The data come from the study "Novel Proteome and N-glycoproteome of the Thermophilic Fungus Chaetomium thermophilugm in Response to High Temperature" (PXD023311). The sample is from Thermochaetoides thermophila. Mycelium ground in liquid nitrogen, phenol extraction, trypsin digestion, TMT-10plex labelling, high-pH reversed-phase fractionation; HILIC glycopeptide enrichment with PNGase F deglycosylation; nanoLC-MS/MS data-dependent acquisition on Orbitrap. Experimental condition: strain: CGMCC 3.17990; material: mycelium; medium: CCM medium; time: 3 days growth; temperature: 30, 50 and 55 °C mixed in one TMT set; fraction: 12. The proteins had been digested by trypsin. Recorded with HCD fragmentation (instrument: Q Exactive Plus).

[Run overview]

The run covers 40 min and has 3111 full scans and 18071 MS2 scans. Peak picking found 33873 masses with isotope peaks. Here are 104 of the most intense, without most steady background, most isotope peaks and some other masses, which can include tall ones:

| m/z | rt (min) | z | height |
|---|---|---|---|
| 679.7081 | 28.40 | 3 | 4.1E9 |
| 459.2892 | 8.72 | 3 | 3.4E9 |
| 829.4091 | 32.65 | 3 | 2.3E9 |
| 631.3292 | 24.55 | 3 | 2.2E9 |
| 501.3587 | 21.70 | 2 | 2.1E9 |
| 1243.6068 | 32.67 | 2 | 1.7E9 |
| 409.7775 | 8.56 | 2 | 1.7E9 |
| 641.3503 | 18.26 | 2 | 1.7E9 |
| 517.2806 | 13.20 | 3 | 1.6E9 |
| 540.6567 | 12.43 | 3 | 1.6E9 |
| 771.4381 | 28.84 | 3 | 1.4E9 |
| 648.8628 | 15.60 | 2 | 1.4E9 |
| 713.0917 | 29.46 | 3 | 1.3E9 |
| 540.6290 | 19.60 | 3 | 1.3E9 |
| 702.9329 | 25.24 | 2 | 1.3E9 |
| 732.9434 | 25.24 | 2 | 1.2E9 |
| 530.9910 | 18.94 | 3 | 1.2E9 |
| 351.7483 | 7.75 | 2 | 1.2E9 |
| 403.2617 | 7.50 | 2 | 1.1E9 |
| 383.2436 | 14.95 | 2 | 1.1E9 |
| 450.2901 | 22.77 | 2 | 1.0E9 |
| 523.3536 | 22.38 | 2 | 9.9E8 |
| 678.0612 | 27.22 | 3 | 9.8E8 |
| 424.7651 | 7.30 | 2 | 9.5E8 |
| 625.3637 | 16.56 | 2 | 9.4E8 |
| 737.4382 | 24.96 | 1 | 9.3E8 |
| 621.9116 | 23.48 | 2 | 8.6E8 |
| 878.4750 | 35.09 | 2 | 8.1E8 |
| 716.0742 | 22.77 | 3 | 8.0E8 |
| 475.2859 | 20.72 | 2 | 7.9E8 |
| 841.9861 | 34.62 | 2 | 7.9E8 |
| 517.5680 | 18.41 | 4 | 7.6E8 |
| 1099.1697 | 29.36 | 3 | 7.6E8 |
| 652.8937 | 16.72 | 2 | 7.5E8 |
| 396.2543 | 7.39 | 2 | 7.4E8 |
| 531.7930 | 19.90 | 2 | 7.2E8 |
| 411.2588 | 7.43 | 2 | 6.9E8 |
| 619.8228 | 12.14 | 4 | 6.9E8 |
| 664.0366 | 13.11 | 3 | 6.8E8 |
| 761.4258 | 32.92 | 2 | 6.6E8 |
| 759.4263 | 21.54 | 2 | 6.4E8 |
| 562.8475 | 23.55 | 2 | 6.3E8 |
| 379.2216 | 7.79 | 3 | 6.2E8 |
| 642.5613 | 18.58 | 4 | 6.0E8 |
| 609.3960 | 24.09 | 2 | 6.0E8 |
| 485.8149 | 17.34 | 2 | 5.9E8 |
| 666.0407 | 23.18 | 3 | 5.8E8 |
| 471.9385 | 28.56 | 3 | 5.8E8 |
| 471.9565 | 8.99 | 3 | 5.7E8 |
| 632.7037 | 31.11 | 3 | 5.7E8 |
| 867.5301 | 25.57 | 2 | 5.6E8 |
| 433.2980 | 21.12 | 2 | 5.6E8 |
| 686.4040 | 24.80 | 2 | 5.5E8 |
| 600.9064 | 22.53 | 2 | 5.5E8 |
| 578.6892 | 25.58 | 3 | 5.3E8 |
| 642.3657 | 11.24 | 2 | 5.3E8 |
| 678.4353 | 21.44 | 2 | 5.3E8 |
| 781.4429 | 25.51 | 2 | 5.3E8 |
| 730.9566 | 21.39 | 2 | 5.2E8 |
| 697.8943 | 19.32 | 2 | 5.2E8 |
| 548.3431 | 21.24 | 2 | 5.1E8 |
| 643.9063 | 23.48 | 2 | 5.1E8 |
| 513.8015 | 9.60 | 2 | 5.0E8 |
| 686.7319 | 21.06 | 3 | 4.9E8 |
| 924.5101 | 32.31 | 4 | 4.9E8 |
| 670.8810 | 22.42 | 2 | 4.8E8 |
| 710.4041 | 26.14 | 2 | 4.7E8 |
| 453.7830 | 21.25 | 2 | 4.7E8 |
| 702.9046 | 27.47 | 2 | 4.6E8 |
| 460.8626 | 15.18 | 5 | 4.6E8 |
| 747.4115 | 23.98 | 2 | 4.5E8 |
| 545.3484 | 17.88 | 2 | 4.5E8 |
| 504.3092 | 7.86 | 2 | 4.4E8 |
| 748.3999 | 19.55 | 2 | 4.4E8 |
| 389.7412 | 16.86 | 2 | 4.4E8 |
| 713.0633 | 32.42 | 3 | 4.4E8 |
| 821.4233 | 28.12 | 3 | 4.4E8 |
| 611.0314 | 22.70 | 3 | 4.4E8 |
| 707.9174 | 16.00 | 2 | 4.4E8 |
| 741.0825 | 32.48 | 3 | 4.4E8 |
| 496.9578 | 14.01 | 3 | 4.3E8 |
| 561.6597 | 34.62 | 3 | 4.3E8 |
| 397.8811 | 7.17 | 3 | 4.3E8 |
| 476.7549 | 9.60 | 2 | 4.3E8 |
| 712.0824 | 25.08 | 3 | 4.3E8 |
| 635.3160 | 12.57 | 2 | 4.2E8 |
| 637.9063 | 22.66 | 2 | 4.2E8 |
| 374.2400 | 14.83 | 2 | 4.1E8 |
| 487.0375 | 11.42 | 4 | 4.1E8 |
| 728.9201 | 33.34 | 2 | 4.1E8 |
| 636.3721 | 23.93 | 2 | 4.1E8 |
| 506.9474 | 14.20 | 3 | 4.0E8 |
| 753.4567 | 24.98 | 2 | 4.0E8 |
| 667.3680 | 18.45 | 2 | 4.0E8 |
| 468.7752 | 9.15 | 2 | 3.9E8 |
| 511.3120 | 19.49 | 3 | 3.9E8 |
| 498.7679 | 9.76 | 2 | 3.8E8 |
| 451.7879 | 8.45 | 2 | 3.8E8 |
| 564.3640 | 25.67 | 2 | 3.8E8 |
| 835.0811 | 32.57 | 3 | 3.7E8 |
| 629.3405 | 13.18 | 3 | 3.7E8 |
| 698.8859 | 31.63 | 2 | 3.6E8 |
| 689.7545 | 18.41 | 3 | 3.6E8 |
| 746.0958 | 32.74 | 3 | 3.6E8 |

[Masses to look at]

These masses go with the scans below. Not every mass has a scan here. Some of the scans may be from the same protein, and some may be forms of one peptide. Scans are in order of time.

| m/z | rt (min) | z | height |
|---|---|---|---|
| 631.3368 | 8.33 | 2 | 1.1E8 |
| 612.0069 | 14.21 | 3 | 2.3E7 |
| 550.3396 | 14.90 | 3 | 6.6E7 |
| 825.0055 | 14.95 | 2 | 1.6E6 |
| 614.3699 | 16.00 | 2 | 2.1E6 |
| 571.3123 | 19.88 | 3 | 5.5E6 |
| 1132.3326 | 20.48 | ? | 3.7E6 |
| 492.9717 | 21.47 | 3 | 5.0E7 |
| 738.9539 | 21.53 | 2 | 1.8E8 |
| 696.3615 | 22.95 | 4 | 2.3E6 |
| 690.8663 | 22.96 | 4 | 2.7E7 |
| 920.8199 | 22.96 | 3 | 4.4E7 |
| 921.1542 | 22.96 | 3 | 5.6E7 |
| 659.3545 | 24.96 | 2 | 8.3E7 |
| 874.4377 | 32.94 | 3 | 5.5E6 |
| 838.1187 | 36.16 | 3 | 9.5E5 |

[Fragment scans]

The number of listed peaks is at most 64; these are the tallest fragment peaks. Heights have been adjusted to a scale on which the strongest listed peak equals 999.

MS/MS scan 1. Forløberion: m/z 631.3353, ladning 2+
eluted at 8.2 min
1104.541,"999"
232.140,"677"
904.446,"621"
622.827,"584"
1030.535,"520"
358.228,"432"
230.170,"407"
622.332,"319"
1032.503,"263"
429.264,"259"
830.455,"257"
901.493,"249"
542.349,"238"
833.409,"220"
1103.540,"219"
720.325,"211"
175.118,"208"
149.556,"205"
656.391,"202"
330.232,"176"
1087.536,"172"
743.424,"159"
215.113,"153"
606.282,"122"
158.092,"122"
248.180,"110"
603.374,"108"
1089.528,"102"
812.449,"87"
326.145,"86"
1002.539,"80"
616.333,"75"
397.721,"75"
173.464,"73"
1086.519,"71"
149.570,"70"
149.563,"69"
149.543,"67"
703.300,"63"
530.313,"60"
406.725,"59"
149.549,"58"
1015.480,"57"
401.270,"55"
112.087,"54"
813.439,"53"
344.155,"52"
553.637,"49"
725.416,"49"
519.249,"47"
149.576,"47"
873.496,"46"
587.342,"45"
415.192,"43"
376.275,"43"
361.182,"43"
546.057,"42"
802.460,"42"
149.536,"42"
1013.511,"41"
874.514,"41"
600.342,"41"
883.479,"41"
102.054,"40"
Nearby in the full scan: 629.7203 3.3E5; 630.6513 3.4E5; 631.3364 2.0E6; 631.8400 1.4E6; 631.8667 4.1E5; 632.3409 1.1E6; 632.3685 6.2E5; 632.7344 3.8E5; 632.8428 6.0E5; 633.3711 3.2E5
Peptide candidates:
1) (+229.16)-QALNSSAEGR	99%
What each peak is: 175.118 [y1 +R], 232.140 [y2 +G], 361.182 [y3 +E], 519.249 [y5 +SA], 606.282 [y6 +S], 720.325 [y7 +N], 833.409 [y8 +L], 904.446 [y9 +A], 358.228 [b1 +(+229.16)-Q], 429.264 [b2 +A], 542.349 [b3 +L], 656.391 [b4 +N], 743.424 [b5 +S], 830.455 [b6 +S], 901.493 [b7 +A], 1030.535 [b8 +E], 158.092 [y1-NH3], 215.113 [y2-NH3], 344.155 [y3-NH3], 415.192 [y4-NH3], 703.300 [y7-NH3], 725.416 [b5-H2O], 812.449 [b6-H2O], 883.479 [b7-H2O], 1013.511 [b8-NH3], 330.232 [a1], 401.270 [a2], 802.460 [a6], 873.496 [a7], 1002.539 [a8], 622.332 [precursor-H2O(2+)], 622.827 [precursor-NH3(2+)], 102.054 [E immonium], 112.087 [R-NH3 immonium], 230.170 [intact tag]

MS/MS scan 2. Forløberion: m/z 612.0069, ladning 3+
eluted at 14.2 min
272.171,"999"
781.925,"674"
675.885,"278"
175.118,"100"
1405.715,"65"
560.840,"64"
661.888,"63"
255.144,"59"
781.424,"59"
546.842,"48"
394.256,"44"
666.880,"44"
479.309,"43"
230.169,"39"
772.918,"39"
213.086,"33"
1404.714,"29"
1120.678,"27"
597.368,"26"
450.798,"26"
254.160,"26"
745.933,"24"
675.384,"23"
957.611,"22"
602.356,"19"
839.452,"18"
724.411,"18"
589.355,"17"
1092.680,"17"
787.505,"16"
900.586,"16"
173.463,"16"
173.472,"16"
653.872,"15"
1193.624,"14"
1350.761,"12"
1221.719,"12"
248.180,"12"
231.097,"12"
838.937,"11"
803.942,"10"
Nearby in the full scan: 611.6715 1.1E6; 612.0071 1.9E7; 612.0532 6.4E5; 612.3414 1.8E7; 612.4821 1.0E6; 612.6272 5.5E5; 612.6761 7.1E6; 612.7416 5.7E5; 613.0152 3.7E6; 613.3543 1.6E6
Peptide candidates:
1) (+229.16)-AK(+229.16)ELGYTEPDPR	99%
What each peak is: 175.118 [y1 +R], 272.171 [y2 +P], 787.505 [b3 +(+229.16)-AK(+229.16)E], 394.256 [b3(2+)], 900.586 [b4 +L], 450.798 [b4(2+)], 957.611 [b5 +G], 479.309 [b5(2+)], 1120.678 [b6 +Y], 560.840 [b6(2+)], 1221.719 [b7 +T], 1350.761 [b8 +E], 675.885 [b8(2+)], 724.411 [b9(2+) +P], 781.925 [b10(2+) +D], 254.160 [y2-H2O], 255.144 [y2-NH3], 602.356 [b7-H2O(2+)], 666.880 [b8-H2O(2+)], 772.918 [b10-H2O(2+)], 1092.680 [a6], 213.086 [internal PD], 231.097 [internal TE], 230.169 [intact tag]

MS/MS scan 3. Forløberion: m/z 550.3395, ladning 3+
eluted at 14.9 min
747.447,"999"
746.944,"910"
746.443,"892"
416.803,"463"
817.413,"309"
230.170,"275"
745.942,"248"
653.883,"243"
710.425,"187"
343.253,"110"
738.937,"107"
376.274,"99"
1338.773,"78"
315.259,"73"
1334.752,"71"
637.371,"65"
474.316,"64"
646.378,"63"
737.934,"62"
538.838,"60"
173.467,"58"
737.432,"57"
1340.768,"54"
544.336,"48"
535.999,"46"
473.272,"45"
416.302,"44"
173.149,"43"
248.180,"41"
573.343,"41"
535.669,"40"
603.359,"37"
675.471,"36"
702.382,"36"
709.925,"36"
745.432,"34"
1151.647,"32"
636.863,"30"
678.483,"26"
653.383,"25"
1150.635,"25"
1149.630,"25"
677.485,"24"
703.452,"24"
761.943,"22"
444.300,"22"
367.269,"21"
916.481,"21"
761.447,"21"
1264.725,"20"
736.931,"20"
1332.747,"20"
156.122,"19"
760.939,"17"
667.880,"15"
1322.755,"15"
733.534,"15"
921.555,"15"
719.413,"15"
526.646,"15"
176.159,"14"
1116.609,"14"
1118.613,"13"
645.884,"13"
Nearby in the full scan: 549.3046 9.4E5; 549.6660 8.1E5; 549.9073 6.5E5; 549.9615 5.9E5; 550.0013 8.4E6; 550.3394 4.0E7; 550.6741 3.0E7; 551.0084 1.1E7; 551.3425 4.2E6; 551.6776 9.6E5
Peptide candidates:
1) (+229.16)-ITEEDVK(+229.16)K(+229.16)	99%
What each peak is: 376.274 [y1 +K(+229.16)], 733.534 [y2 +K(+229.16)], 367.269 [y2(2+)], 416.803 [y3(2+) +V], 474.316 [y4(2+) +D], 538.838 [y5(2+) +E], 603.359 [y6(2+) +E], 653.883 [y7(2+) +T], 343.253 [b1 +(+229.16)-I], 444.300 [b2 +T], 573.343 [b3 +E], 702.382 [b4 +E], 817.413 [b5 +D], 916.481 [b6 +V], 637.371 [b7(2+) +K(+229.16)], 315.259 [a1], 416.302 [a2], 544.336 [precursor-H2O(3+)], 230.170 [intact tag]

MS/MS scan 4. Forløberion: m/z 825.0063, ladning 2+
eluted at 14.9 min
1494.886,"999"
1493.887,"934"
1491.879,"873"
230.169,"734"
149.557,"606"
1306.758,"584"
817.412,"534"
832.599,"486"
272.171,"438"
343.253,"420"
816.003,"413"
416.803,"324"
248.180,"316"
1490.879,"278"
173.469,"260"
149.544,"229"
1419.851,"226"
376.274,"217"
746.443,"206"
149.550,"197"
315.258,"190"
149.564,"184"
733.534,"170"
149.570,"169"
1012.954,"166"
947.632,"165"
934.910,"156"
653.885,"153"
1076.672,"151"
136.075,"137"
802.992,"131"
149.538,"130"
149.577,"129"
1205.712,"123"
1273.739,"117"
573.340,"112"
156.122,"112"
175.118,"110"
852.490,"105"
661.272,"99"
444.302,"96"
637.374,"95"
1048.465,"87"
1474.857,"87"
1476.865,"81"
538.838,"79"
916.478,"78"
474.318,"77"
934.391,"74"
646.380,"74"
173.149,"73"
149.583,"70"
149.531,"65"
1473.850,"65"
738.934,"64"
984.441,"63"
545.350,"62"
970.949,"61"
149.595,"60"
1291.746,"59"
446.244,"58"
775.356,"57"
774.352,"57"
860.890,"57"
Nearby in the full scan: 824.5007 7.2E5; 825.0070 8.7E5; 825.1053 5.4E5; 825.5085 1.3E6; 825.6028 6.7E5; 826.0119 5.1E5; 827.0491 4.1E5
The same neutral mass as scan 3, in a different charge state and at about the same time. Recurring here: that scan's b5, b6, b7(2+), y1, y2, y4(2+), y5(2+) and y7(2+).
Peptide candidates:
1) (+229.16)-ITEEDVK(+229.16)K(+229.16)	99%
What each peak is: 376.274 [y1 +K(+229.16)], 733.534 [y2 +K(+229.16)], 832.599 [y3 +V], 947.632 [y4 +D], 474.318 [y4(2+)], 1076.672 [y5 +E], 538.838 [y5(2+)], 1205.712 [y6 +E], 1306.758 [y7 +T], 653.885 [y7(2+)], 343.253 [b1 +(+229.16)-I], 444.302 [b2 +T], 573.340 [b3 +E], 817.412 [b5 +ED], 916.478 [b6 +V], 1273.739 [b7 +K(+229.16)], 637.374 [b7(2+)], 315.258 [a1], 545.350 [a3], 816.003 [precursor-H2O(2+)], 230.169 [intact tag]

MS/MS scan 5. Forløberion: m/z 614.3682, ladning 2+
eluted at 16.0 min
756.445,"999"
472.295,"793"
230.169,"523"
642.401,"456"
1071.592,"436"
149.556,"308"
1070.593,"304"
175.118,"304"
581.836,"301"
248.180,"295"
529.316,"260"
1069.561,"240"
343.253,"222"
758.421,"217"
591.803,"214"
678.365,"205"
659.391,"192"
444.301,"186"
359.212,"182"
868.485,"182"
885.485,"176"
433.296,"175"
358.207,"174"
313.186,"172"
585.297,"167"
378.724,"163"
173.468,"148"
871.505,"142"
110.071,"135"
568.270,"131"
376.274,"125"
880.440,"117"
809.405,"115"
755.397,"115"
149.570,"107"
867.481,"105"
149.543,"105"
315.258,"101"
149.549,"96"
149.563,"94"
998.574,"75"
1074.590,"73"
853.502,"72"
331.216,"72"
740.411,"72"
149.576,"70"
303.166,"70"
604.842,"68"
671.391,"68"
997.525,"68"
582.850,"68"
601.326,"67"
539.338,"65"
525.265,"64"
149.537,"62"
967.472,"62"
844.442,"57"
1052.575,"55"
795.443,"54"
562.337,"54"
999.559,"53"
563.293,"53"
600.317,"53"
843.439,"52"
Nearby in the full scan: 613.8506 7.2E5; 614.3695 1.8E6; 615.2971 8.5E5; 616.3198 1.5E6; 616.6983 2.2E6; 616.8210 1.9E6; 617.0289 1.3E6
Peptide candidates:
1) (+229.16)-LEPPEGK(+229.16)	95%
What each peak is: 376.274 [y1 +K(+229.16)], 433.296 [y2 +G], 562.337 [y3 +E], 659.391 [y4 +P], 756.445 [y5 +P], 378.724 [y5(2+)], 885.485 [y6 +E], 343.253 [b1 +(+229.16)-L], 472.295 [b2 +E], 795.443 [b5 +PPE], 867.481 [y6-H2O], 315.258 [a1], 444.301 [a2], 230.169 [intact tag]
Probable co-eluting peptide: (+229.16)-ELGIPPSER, 2+, precursor 613.85. Ions: 175.118 [y1], 529.316 [b3], 585.297 [y5], 642.401 [b4], 755.397 [y7], 868.485 [y8], 1052.575 [b8]

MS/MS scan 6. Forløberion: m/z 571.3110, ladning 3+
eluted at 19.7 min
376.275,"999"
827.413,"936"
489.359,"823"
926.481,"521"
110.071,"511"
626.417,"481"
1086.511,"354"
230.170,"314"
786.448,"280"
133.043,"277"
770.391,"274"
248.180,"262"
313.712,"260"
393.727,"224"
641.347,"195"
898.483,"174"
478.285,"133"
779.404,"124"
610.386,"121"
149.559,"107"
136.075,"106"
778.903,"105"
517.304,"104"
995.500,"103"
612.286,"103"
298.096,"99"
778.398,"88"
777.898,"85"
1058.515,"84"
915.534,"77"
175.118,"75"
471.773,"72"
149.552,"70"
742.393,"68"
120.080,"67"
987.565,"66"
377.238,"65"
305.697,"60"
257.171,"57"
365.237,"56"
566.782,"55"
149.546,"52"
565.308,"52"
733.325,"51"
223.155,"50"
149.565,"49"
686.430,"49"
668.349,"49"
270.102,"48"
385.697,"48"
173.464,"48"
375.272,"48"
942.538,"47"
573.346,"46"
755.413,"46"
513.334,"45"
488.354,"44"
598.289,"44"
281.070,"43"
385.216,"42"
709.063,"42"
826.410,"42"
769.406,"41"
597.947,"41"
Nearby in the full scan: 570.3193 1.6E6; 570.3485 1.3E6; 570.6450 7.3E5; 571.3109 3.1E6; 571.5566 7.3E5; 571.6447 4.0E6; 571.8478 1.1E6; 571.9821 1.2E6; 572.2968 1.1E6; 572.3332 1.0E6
Peptide candidates:
1) (+229.16)-FTYEGVC(+57.02)HIK(+229.16)	99%
What each peak is: 376.275 [y1 +K(+229.16)], 489.359 [y2 +I], 626.417 [y3 +H], 313.712 [y3(2+)], 786.448 [y4 +C(+57.02)], 393.727 [y4(2+)], 942.538 [y6 +GV], 471.773 [y6(2+)], 668.349 [y9(2+) +TYE], 377.238 [b1 +(+229.16)-F], 478.285 [b2 +T], 641.347 [b3 +Y], 770.391 [b4 +E], 827.413 [b5 +G], 926.481 [b6 +V], 1086.511 [b7 +C(+57.02)], 612.286 [b8(2+) +H], 385.216 [y4-NH3(2+)], 742.393 [a4], 898.483 [a6], 1058.515 [a7], 565.308 [precursor-H2O(3+)], 270.102 [internal C(+57.02)H-CO], 298.096 [internal C(+57.02)H], 110.071 [H immonium], 120.080 [F immonium], 133.043 [C(cam) immonium], 136.075 [Y immonium], 230.170 [intact tag]

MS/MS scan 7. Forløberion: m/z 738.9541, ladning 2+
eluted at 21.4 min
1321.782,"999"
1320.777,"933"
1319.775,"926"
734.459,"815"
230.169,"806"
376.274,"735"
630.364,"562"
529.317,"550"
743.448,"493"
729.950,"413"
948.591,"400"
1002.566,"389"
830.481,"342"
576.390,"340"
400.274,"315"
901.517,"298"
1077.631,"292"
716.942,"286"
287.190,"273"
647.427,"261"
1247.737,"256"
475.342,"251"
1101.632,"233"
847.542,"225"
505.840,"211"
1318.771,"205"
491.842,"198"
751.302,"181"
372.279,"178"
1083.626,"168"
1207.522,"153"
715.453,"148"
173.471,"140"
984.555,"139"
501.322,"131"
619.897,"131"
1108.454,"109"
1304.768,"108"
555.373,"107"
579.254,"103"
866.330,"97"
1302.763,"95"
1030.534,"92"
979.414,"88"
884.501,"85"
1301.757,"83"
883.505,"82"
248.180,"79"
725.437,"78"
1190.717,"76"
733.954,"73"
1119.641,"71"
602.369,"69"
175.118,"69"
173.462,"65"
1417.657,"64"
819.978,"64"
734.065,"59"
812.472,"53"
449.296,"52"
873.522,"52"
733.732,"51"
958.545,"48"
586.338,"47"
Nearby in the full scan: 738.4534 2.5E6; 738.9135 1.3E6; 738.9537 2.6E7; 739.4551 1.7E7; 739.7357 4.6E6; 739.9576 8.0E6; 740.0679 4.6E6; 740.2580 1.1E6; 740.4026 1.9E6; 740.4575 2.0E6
Peptide candidates:
1) (+229.16)-GLETISATVK(+229.16)	99%
What each peak is: 376.274 [y1 +K(+229.16)], 475.342 [y2 +V], 576.390 [y3 +T], 647.427 [y4 +A], 734.459 [y5 +S], 847.542 [y6 +I], 948.591 [y7 +T], 1077.631 [y8 +E], 1190.717 [y9 +L], 287.190 [b1 +(+229.16)-G], 400.274 [b2 +L], 529.317 [b3 +E], 630.364 [b4 +T], 743.448 [b5 +I], 830.481 [b6 +S], 901.517 [b7 +A], 1002.566 [b8 +T], 1101.632 [b9 +V], 725.437 [b5-H2O], 812.472 [b6-H2O], 883.505 [b7-H2O], 984.555 [b8-H2O], 1083.626 [b9-H2O], 372.279 [a2], 501.322 [a3], 602.369 [a4], 715.453 [a5], 873.522 [a7], 729.950 [precursor-H2O(2+)], 230.169 [intact tag], 884.501 [b7-H2O iso1]

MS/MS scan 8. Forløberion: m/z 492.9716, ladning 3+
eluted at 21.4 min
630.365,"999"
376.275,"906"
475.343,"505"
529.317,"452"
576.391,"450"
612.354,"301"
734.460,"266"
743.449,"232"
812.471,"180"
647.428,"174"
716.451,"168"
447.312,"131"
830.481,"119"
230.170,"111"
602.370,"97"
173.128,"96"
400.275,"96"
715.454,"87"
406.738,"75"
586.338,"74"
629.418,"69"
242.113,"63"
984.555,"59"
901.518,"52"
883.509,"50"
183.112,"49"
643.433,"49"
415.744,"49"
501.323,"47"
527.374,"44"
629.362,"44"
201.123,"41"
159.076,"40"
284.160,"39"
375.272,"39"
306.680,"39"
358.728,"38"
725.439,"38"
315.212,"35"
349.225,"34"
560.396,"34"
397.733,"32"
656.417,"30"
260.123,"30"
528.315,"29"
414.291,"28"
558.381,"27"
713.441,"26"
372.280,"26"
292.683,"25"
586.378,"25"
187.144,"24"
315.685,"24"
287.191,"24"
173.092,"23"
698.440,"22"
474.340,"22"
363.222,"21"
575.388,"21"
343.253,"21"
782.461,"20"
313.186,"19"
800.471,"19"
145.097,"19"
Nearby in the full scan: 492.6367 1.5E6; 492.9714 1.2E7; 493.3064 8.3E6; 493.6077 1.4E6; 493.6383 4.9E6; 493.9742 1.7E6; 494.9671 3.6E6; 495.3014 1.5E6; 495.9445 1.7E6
The same neutral mass as scan 7, at another charge and at about the same time. Recurring here: scan 7's b5, b6, b7, y1, y2, y3, y4 and y5.
Peptide candidates:
1) (+229.16)-GLETISATVK(+229.16)	99%
What each peak is: 376.275 [y1 +K(+229.16)], 475.343 [y2 +V], 576.391 [y3 +T], 647.428 [y4 +A], 734.460 [y5 +S], 287.191 [b1 +(+229.16)-G], 400.275 [b2 +L], 529.317 [b3 +E], 630.365 [b4 +T], 743.449 [b5 +I], 830.481 [b6 +S], 901.518 [b7 +A], 558.381 [y3-H2O], 629.418 [y4-H2O], 315.212 [y4-H2O(2+)], 716.451 [y5-H2O], 358.728 [y5-H2O(2+)], 612.354 [b4-H2O], 725.439 [b5-H2O], 812.471 [b6-H2O], 883.509 [b7-H2O], 984.555 [b8-H2O], 372.280 [a2], 501.323 [a3], 602.370 [a4], 715.454 [a5], 145.097 [internal AT-CO], 159.076 [internal SA], 173.092 [internal AT], 173.128 [internal IS-CO], 183.112 [internal IS-H2O], 201.123 [internal IS], 242.113 [internal SAT-H2O], 260.123 [internal SAT], 230.170 [intact tag]

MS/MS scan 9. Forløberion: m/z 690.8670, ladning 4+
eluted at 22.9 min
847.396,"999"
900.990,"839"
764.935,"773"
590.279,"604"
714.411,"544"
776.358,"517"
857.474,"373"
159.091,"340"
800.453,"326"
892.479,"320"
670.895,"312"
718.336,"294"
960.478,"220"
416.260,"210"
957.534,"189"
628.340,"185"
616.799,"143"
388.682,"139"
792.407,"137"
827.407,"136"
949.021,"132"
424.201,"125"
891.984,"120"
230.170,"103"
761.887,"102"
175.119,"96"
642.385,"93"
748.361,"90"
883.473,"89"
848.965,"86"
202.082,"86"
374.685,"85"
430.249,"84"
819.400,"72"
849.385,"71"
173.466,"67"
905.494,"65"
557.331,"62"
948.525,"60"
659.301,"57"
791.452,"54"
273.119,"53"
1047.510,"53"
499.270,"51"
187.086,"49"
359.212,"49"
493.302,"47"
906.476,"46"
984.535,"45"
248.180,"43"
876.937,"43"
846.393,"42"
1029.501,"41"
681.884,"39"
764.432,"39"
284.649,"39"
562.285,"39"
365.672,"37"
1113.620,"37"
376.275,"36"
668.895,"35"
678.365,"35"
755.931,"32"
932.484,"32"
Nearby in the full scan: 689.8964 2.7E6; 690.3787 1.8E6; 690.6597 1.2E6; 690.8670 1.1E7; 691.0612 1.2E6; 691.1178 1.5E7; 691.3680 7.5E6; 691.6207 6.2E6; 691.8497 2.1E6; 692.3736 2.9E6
Peptide candidates:
1) (+229.16)-EAC(+57.02)WAISNATSGGLQK(+229.16)PDQIR	99%
What each peak is: 175.119 [y1 +R], 416.260 [y3 +QI], 628.340 [y5 +PD], 493.302 [y6(2+) +K(+229.16)], 557.331 [y7(2+) +Q], 642.385 [y9(2+) +GL], 670.895 [y10(2+) +G], 714.411 [y11(2+) +S], 764.935 [y12(2+) +T], 800.453 [y13(2+) +A], 857.474 [y14(2+) +N], 900.990 [y15(2+) +S], 957.534 [y16(2+) +I], 359.212 [b1 +(+229.16)-E], 430.249 [b2 +A], 590.279 [b3 +C(+57.02)], 776.358 [b4 +W], 847.396 [b5 +A], 960.478 [b6 +I], 1047.510 [b7 +S], 755.931 [y12-H2O(2+)], 791.452 [y13-H2O(2+)], 848.965 [y14-NH3(2+)], 891.984 [y15-H2O(2+)], 892.479 [y15-NH3(2+)], 948.525 [y16-H2O(2+)], 949.021 [y16-NH3(2+)], 984.535 [y17-NH3(2+)], 1029.501 [b7-H2O], 562.285 [a3], 748.361 [a4], 819.400 [a5], 932.484 [a6], 202.082 [internal SN], 273.119 [internal SNA], 159.091 [W immonium], 230.170 [intact tag]

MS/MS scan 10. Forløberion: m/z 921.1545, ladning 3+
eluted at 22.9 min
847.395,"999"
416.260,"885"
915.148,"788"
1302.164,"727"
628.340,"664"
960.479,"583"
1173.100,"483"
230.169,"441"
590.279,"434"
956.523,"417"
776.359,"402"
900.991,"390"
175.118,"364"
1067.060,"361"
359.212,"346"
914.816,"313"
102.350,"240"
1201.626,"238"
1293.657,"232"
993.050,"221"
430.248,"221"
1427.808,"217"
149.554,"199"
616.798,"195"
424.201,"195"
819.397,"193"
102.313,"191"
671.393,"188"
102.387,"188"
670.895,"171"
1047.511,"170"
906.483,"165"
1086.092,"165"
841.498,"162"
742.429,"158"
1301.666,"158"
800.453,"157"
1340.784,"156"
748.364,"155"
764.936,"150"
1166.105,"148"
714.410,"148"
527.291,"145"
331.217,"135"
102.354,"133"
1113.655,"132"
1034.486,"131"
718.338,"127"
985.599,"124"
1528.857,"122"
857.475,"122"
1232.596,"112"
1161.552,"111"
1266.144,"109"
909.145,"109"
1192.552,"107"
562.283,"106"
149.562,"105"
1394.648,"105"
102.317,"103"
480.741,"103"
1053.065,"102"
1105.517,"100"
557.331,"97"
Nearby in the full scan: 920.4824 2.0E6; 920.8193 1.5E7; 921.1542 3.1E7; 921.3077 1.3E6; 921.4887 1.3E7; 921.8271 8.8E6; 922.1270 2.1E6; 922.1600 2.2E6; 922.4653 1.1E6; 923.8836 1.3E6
Peptide candidates:
1) (+229.16)-EAC(+57.02)WAISNATSGGLQK(+229.16)PDQIR isolated at M+1	99%
What each peak is: 175.118 [y1 +R], 416.260 [y3 +QI], 628.340 [y5 +PD], 985.599 [y6 +K(+229.16)], 1113.655 [y7 +Q], 557.331 [y7(2+)], 1340.784 [y10 +GGL], 670.895 [y10(2+)], 1427.808 [y11 +S], 714.410 [y11(2+)], 1528.857 [y12 +T], 764.936 [y12(2+)], 800.453 [y13(2+) +A], 857.475 [y14(2+) +N], 900.991 [y15(2+) +S], 993.050 [y17(2+) +AI], 1086.092 [y18(2+) +W], 1166.105 [y19(2+) +C(+57.02)], 1201.626 [y20(2+) +A], 359.212 [b1 +(+229.16)-E], 430.248 [b2 +A], 590.279 [b3 +C(+57.02)], 776.359 [b4 +W], 847.395 [b5 +A], 960.479 [b6 +I], 1047.511 [b7 +S], 1161.552 [b8 +N], 1232.596 [b9 +A], 1067.060 [b16(2+)], 1173.100 [b18(2+) +PD], 331.217 [a1], 562.283 [a3], 748.364 [a4], 819.397 [a5], 914.816 [precursor-H2O(3+)], 915.148 [precursor-NH3(3+)], 230.169 [intact tag], 671.393 [y10(2+) iso1]

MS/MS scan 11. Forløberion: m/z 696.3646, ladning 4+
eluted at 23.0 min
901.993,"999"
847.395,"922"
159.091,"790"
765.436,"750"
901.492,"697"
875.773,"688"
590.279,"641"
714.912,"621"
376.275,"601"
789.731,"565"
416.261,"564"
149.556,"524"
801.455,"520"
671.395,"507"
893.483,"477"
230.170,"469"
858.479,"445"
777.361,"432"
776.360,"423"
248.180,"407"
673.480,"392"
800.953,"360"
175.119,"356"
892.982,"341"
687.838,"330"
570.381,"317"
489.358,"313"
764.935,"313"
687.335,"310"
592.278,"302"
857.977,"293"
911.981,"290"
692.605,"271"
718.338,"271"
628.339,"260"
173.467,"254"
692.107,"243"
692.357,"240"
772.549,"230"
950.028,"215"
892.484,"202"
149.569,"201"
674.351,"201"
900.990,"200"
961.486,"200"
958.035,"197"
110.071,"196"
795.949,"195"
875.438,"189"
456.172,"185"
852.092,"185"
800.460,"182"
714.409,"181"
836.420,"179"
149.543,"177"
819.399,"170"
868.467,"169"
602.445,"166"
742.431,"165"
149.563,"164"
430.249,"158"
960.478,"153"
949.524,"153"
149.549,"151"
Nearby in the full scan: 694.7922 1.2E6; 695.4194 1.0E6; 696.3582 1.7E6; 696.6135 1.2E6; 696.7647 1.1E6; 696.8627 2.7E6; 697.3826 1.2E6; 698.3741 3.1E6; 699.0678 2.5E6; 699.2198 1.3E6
Peptide candidates: unknown

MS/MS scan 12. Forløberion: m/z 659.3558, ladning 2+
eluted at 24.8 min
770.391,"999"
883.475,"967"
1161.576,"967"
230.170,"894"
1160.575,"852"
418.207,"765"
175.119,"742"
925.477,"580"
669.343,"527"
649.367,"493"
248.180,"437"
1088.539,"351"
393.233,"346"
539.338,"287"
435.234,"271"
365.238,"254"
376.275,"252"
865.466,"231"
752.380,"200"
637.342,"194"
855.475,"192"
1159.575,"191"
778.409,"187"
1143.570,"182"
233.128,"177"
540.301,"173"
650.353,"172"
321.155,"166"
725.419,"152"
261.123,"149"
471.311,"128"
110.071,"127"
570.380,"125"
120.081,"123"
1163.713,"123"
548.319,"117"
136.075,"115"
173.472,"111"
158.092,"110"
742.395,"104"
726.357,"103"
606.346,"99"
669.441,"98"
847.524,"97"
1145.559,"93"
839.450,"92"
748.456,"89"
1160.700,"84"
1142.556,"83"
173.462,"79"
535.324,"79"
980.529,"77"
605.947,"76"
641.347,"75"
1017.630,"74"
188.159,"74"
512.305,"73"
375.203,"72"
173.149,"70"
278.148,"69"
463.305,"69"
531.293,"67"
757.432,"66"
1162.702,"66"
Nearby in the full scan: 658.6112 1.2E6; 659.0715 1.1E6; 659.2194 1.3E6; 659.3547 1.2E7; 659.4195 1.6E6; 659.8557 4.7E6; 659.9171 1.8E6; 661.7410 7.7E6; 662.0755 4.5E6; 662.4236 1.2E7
Peptide candidates:
1) (+229.16)-YFETLPYR	99%
What each peak is: 175.119 [y1 +R], 435.234 [y3 +PY], 548.319 [y4 +L], 649.367 [y5 +T], 778.409 [y6 +E], 925.477 [y7 +F], 393.233 [b1 +(+229.16)-Y], 540.301 [b2 +F], 669.343 [b3 +E], 770.391 [b4 +T], 883.475 [b5 +L], 980.529 [b6 +P], 158.092 [y1-NH3], 321.155 [y2-NH3], 418.207 [y3-NH3], 531.293 [y4-NH3], 752.380 [b4-H2O], 865.466 [b5-H2O], 365.238 [a1], 512.305 [a2], 641.347 [a3], 742.395 [a4], 855.475 [a5], 650.353 [precursor-H2O(2+)], 233.128 [internal PY-CO], 261.123 [internal PY], 120.081 [F immonium], 136.075 [Y immonium], 230.170 [intact tag]

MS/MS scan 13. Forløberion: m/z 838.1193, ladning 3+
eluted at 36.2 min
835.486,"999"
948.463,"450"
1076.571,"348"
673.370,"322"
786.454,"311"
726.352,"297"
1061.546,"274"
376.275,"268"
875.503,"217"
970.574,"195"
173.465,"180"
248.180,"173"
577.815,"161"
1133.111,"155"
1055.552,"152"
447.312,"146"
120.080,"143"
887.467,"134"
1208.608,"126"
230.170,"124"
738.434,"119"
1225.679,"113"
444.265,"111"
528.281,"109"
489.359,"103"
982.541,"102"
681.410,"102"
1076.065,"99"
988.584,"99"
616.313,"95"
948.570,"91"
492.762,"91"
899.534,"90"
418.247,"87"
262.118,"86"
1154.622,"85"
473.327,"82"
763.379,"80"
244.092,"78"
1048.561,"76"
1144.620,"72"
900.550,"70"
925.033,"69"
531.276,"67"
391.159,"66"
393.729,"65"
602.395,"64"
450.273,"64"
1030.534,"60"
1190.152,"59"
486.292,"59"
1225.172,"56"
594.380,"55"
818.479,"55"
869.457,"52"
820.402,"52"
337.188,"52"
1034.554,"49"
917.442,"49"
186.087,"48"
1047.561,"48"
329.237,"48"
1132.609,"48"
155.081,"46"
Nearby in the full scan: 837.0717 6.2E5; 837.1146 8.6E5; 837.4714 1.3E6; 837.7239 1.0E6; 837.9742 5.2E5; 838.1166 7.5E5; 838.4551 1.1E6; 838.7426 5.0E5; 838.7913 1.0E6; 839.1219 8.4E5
Peptide candidates:
1) (+229.16)-VN(+0.98)GDFGQIFNELLPGSFAK(+229.16)	99%
What each peak is: 376.275 [y1 +K(+229.16)], 447.312 [y2 +A], 594.380 [y3 +F], 681.410 [y4 +S], 738.434 [y5 +G], 835.486 [y6 +P], 418.247 [y6(2+)], 948.570 [y7 +L], 329.237 [b1 +(+229.16)-V], 444.265 [b2 +N(+0.98)], 616.313 [b4 +GD], 763.379 [b5 +F], 820.402 [b6 +G], 948.463 [b7 +Q], 1061.546 [b8 +I], 1208.608 [b9 +F], 155.081 [internal PG], 186.087 [internal GQ], 244.092 [internal NE], 262.118 [internal FN], 391.159 [internal FNE], 120.080 [F immonium], 230.170 [intact tag]

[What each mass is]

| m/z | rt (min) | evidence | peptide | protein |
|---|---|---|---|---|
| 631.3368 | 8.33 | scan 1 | (+229.16)-QALNSSAEGR | CTHT_0032020 |
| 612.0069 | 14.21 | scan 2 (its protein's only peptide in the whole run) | (+229.16)-AK(+229.16)ELGYTEPDPR | Homoserine dehydrogenase (G0S8X8) (rests on one peptide) |
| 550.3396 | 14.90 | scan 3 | (+229.16)-ITEEDVK(+229.16)K(+229.16) | CTHT_0032020 |
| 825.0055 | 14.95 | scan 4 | (+229.16)-ITEEDVK(+229.16)K(+229.16) | CTHT_0032020 |
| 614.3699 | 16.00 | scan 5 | (+229.16)-LEPPEGK(+229.16) | Structural maintenance of chromosomes protein (G0S5H7) |
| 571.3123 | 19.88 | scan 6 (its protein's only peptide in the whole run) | (+229.16)-FTYEGVC(+57.02)HIK(+229.16) | Uncharacterized protein (G0S611) (rests on one peptide) |
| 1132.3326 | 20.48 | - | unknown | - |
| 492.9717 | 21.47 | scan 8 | (+229.16)-GLETISATVK(+229.16) | CTHT_0032020 |
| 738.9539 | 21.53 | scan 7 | (+229.16)-GLETISATVK(+229.16) | CTHT_0032020 |
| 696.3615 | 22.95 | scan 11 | unknown | - |
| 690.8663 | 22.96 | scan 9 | (+229.16)-EAC(+57.02)WAISNATSGGLQK(+229.16)PDQIR | Importin subunit alpha (G0SDT2) |
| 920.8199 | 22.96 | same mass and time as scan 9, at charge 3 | (+229.16)-EAC(+57.02)WAISNATSGGLQK(+229.16)PDQIR | Importin subunit alpha (G0SDT2) |
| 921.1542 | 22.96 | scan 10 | (+229.16)-EAC(+57.02)WAISNATSGGLQK(+229.16)PDQIR isolated at M+1 | Importin subunit alpha (G0SDT2) |
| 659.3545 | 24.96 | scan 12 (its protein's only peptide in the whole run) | (+229.16)-YFETLPYR | Serine hydroxymethyltransferase (G0S9T2) (rests on one peptide) |
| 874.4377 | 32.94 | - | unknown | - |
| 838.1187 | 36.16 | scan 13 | (+229.16)-VN(+0.98)GDFGQIFNELLPGSFAK(+229.16) | Structural maintenance of chromosomes protein (G0S5H7) |

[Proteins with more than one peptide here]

- Scans 1, 3, 4, 7 and 8: 3 peptides of Dihydrolipoyllysine-residue acetyltransferase component of pyruvate dehydrogenase complex, mitochondrial (CTHT_0032020, G0S4X6, Chaetomium thermophilum). These scans cover residues 205-212, 270-279 and 341-350 of its 459 residues.
- Scans 5 and 13: 2 peptides of Structural maintenance of chromosomes protein (CTHT_0033000, G0S5H7, Chaetomium thermophilum). These scans cover residues 1039-1064 of its 1179 residues.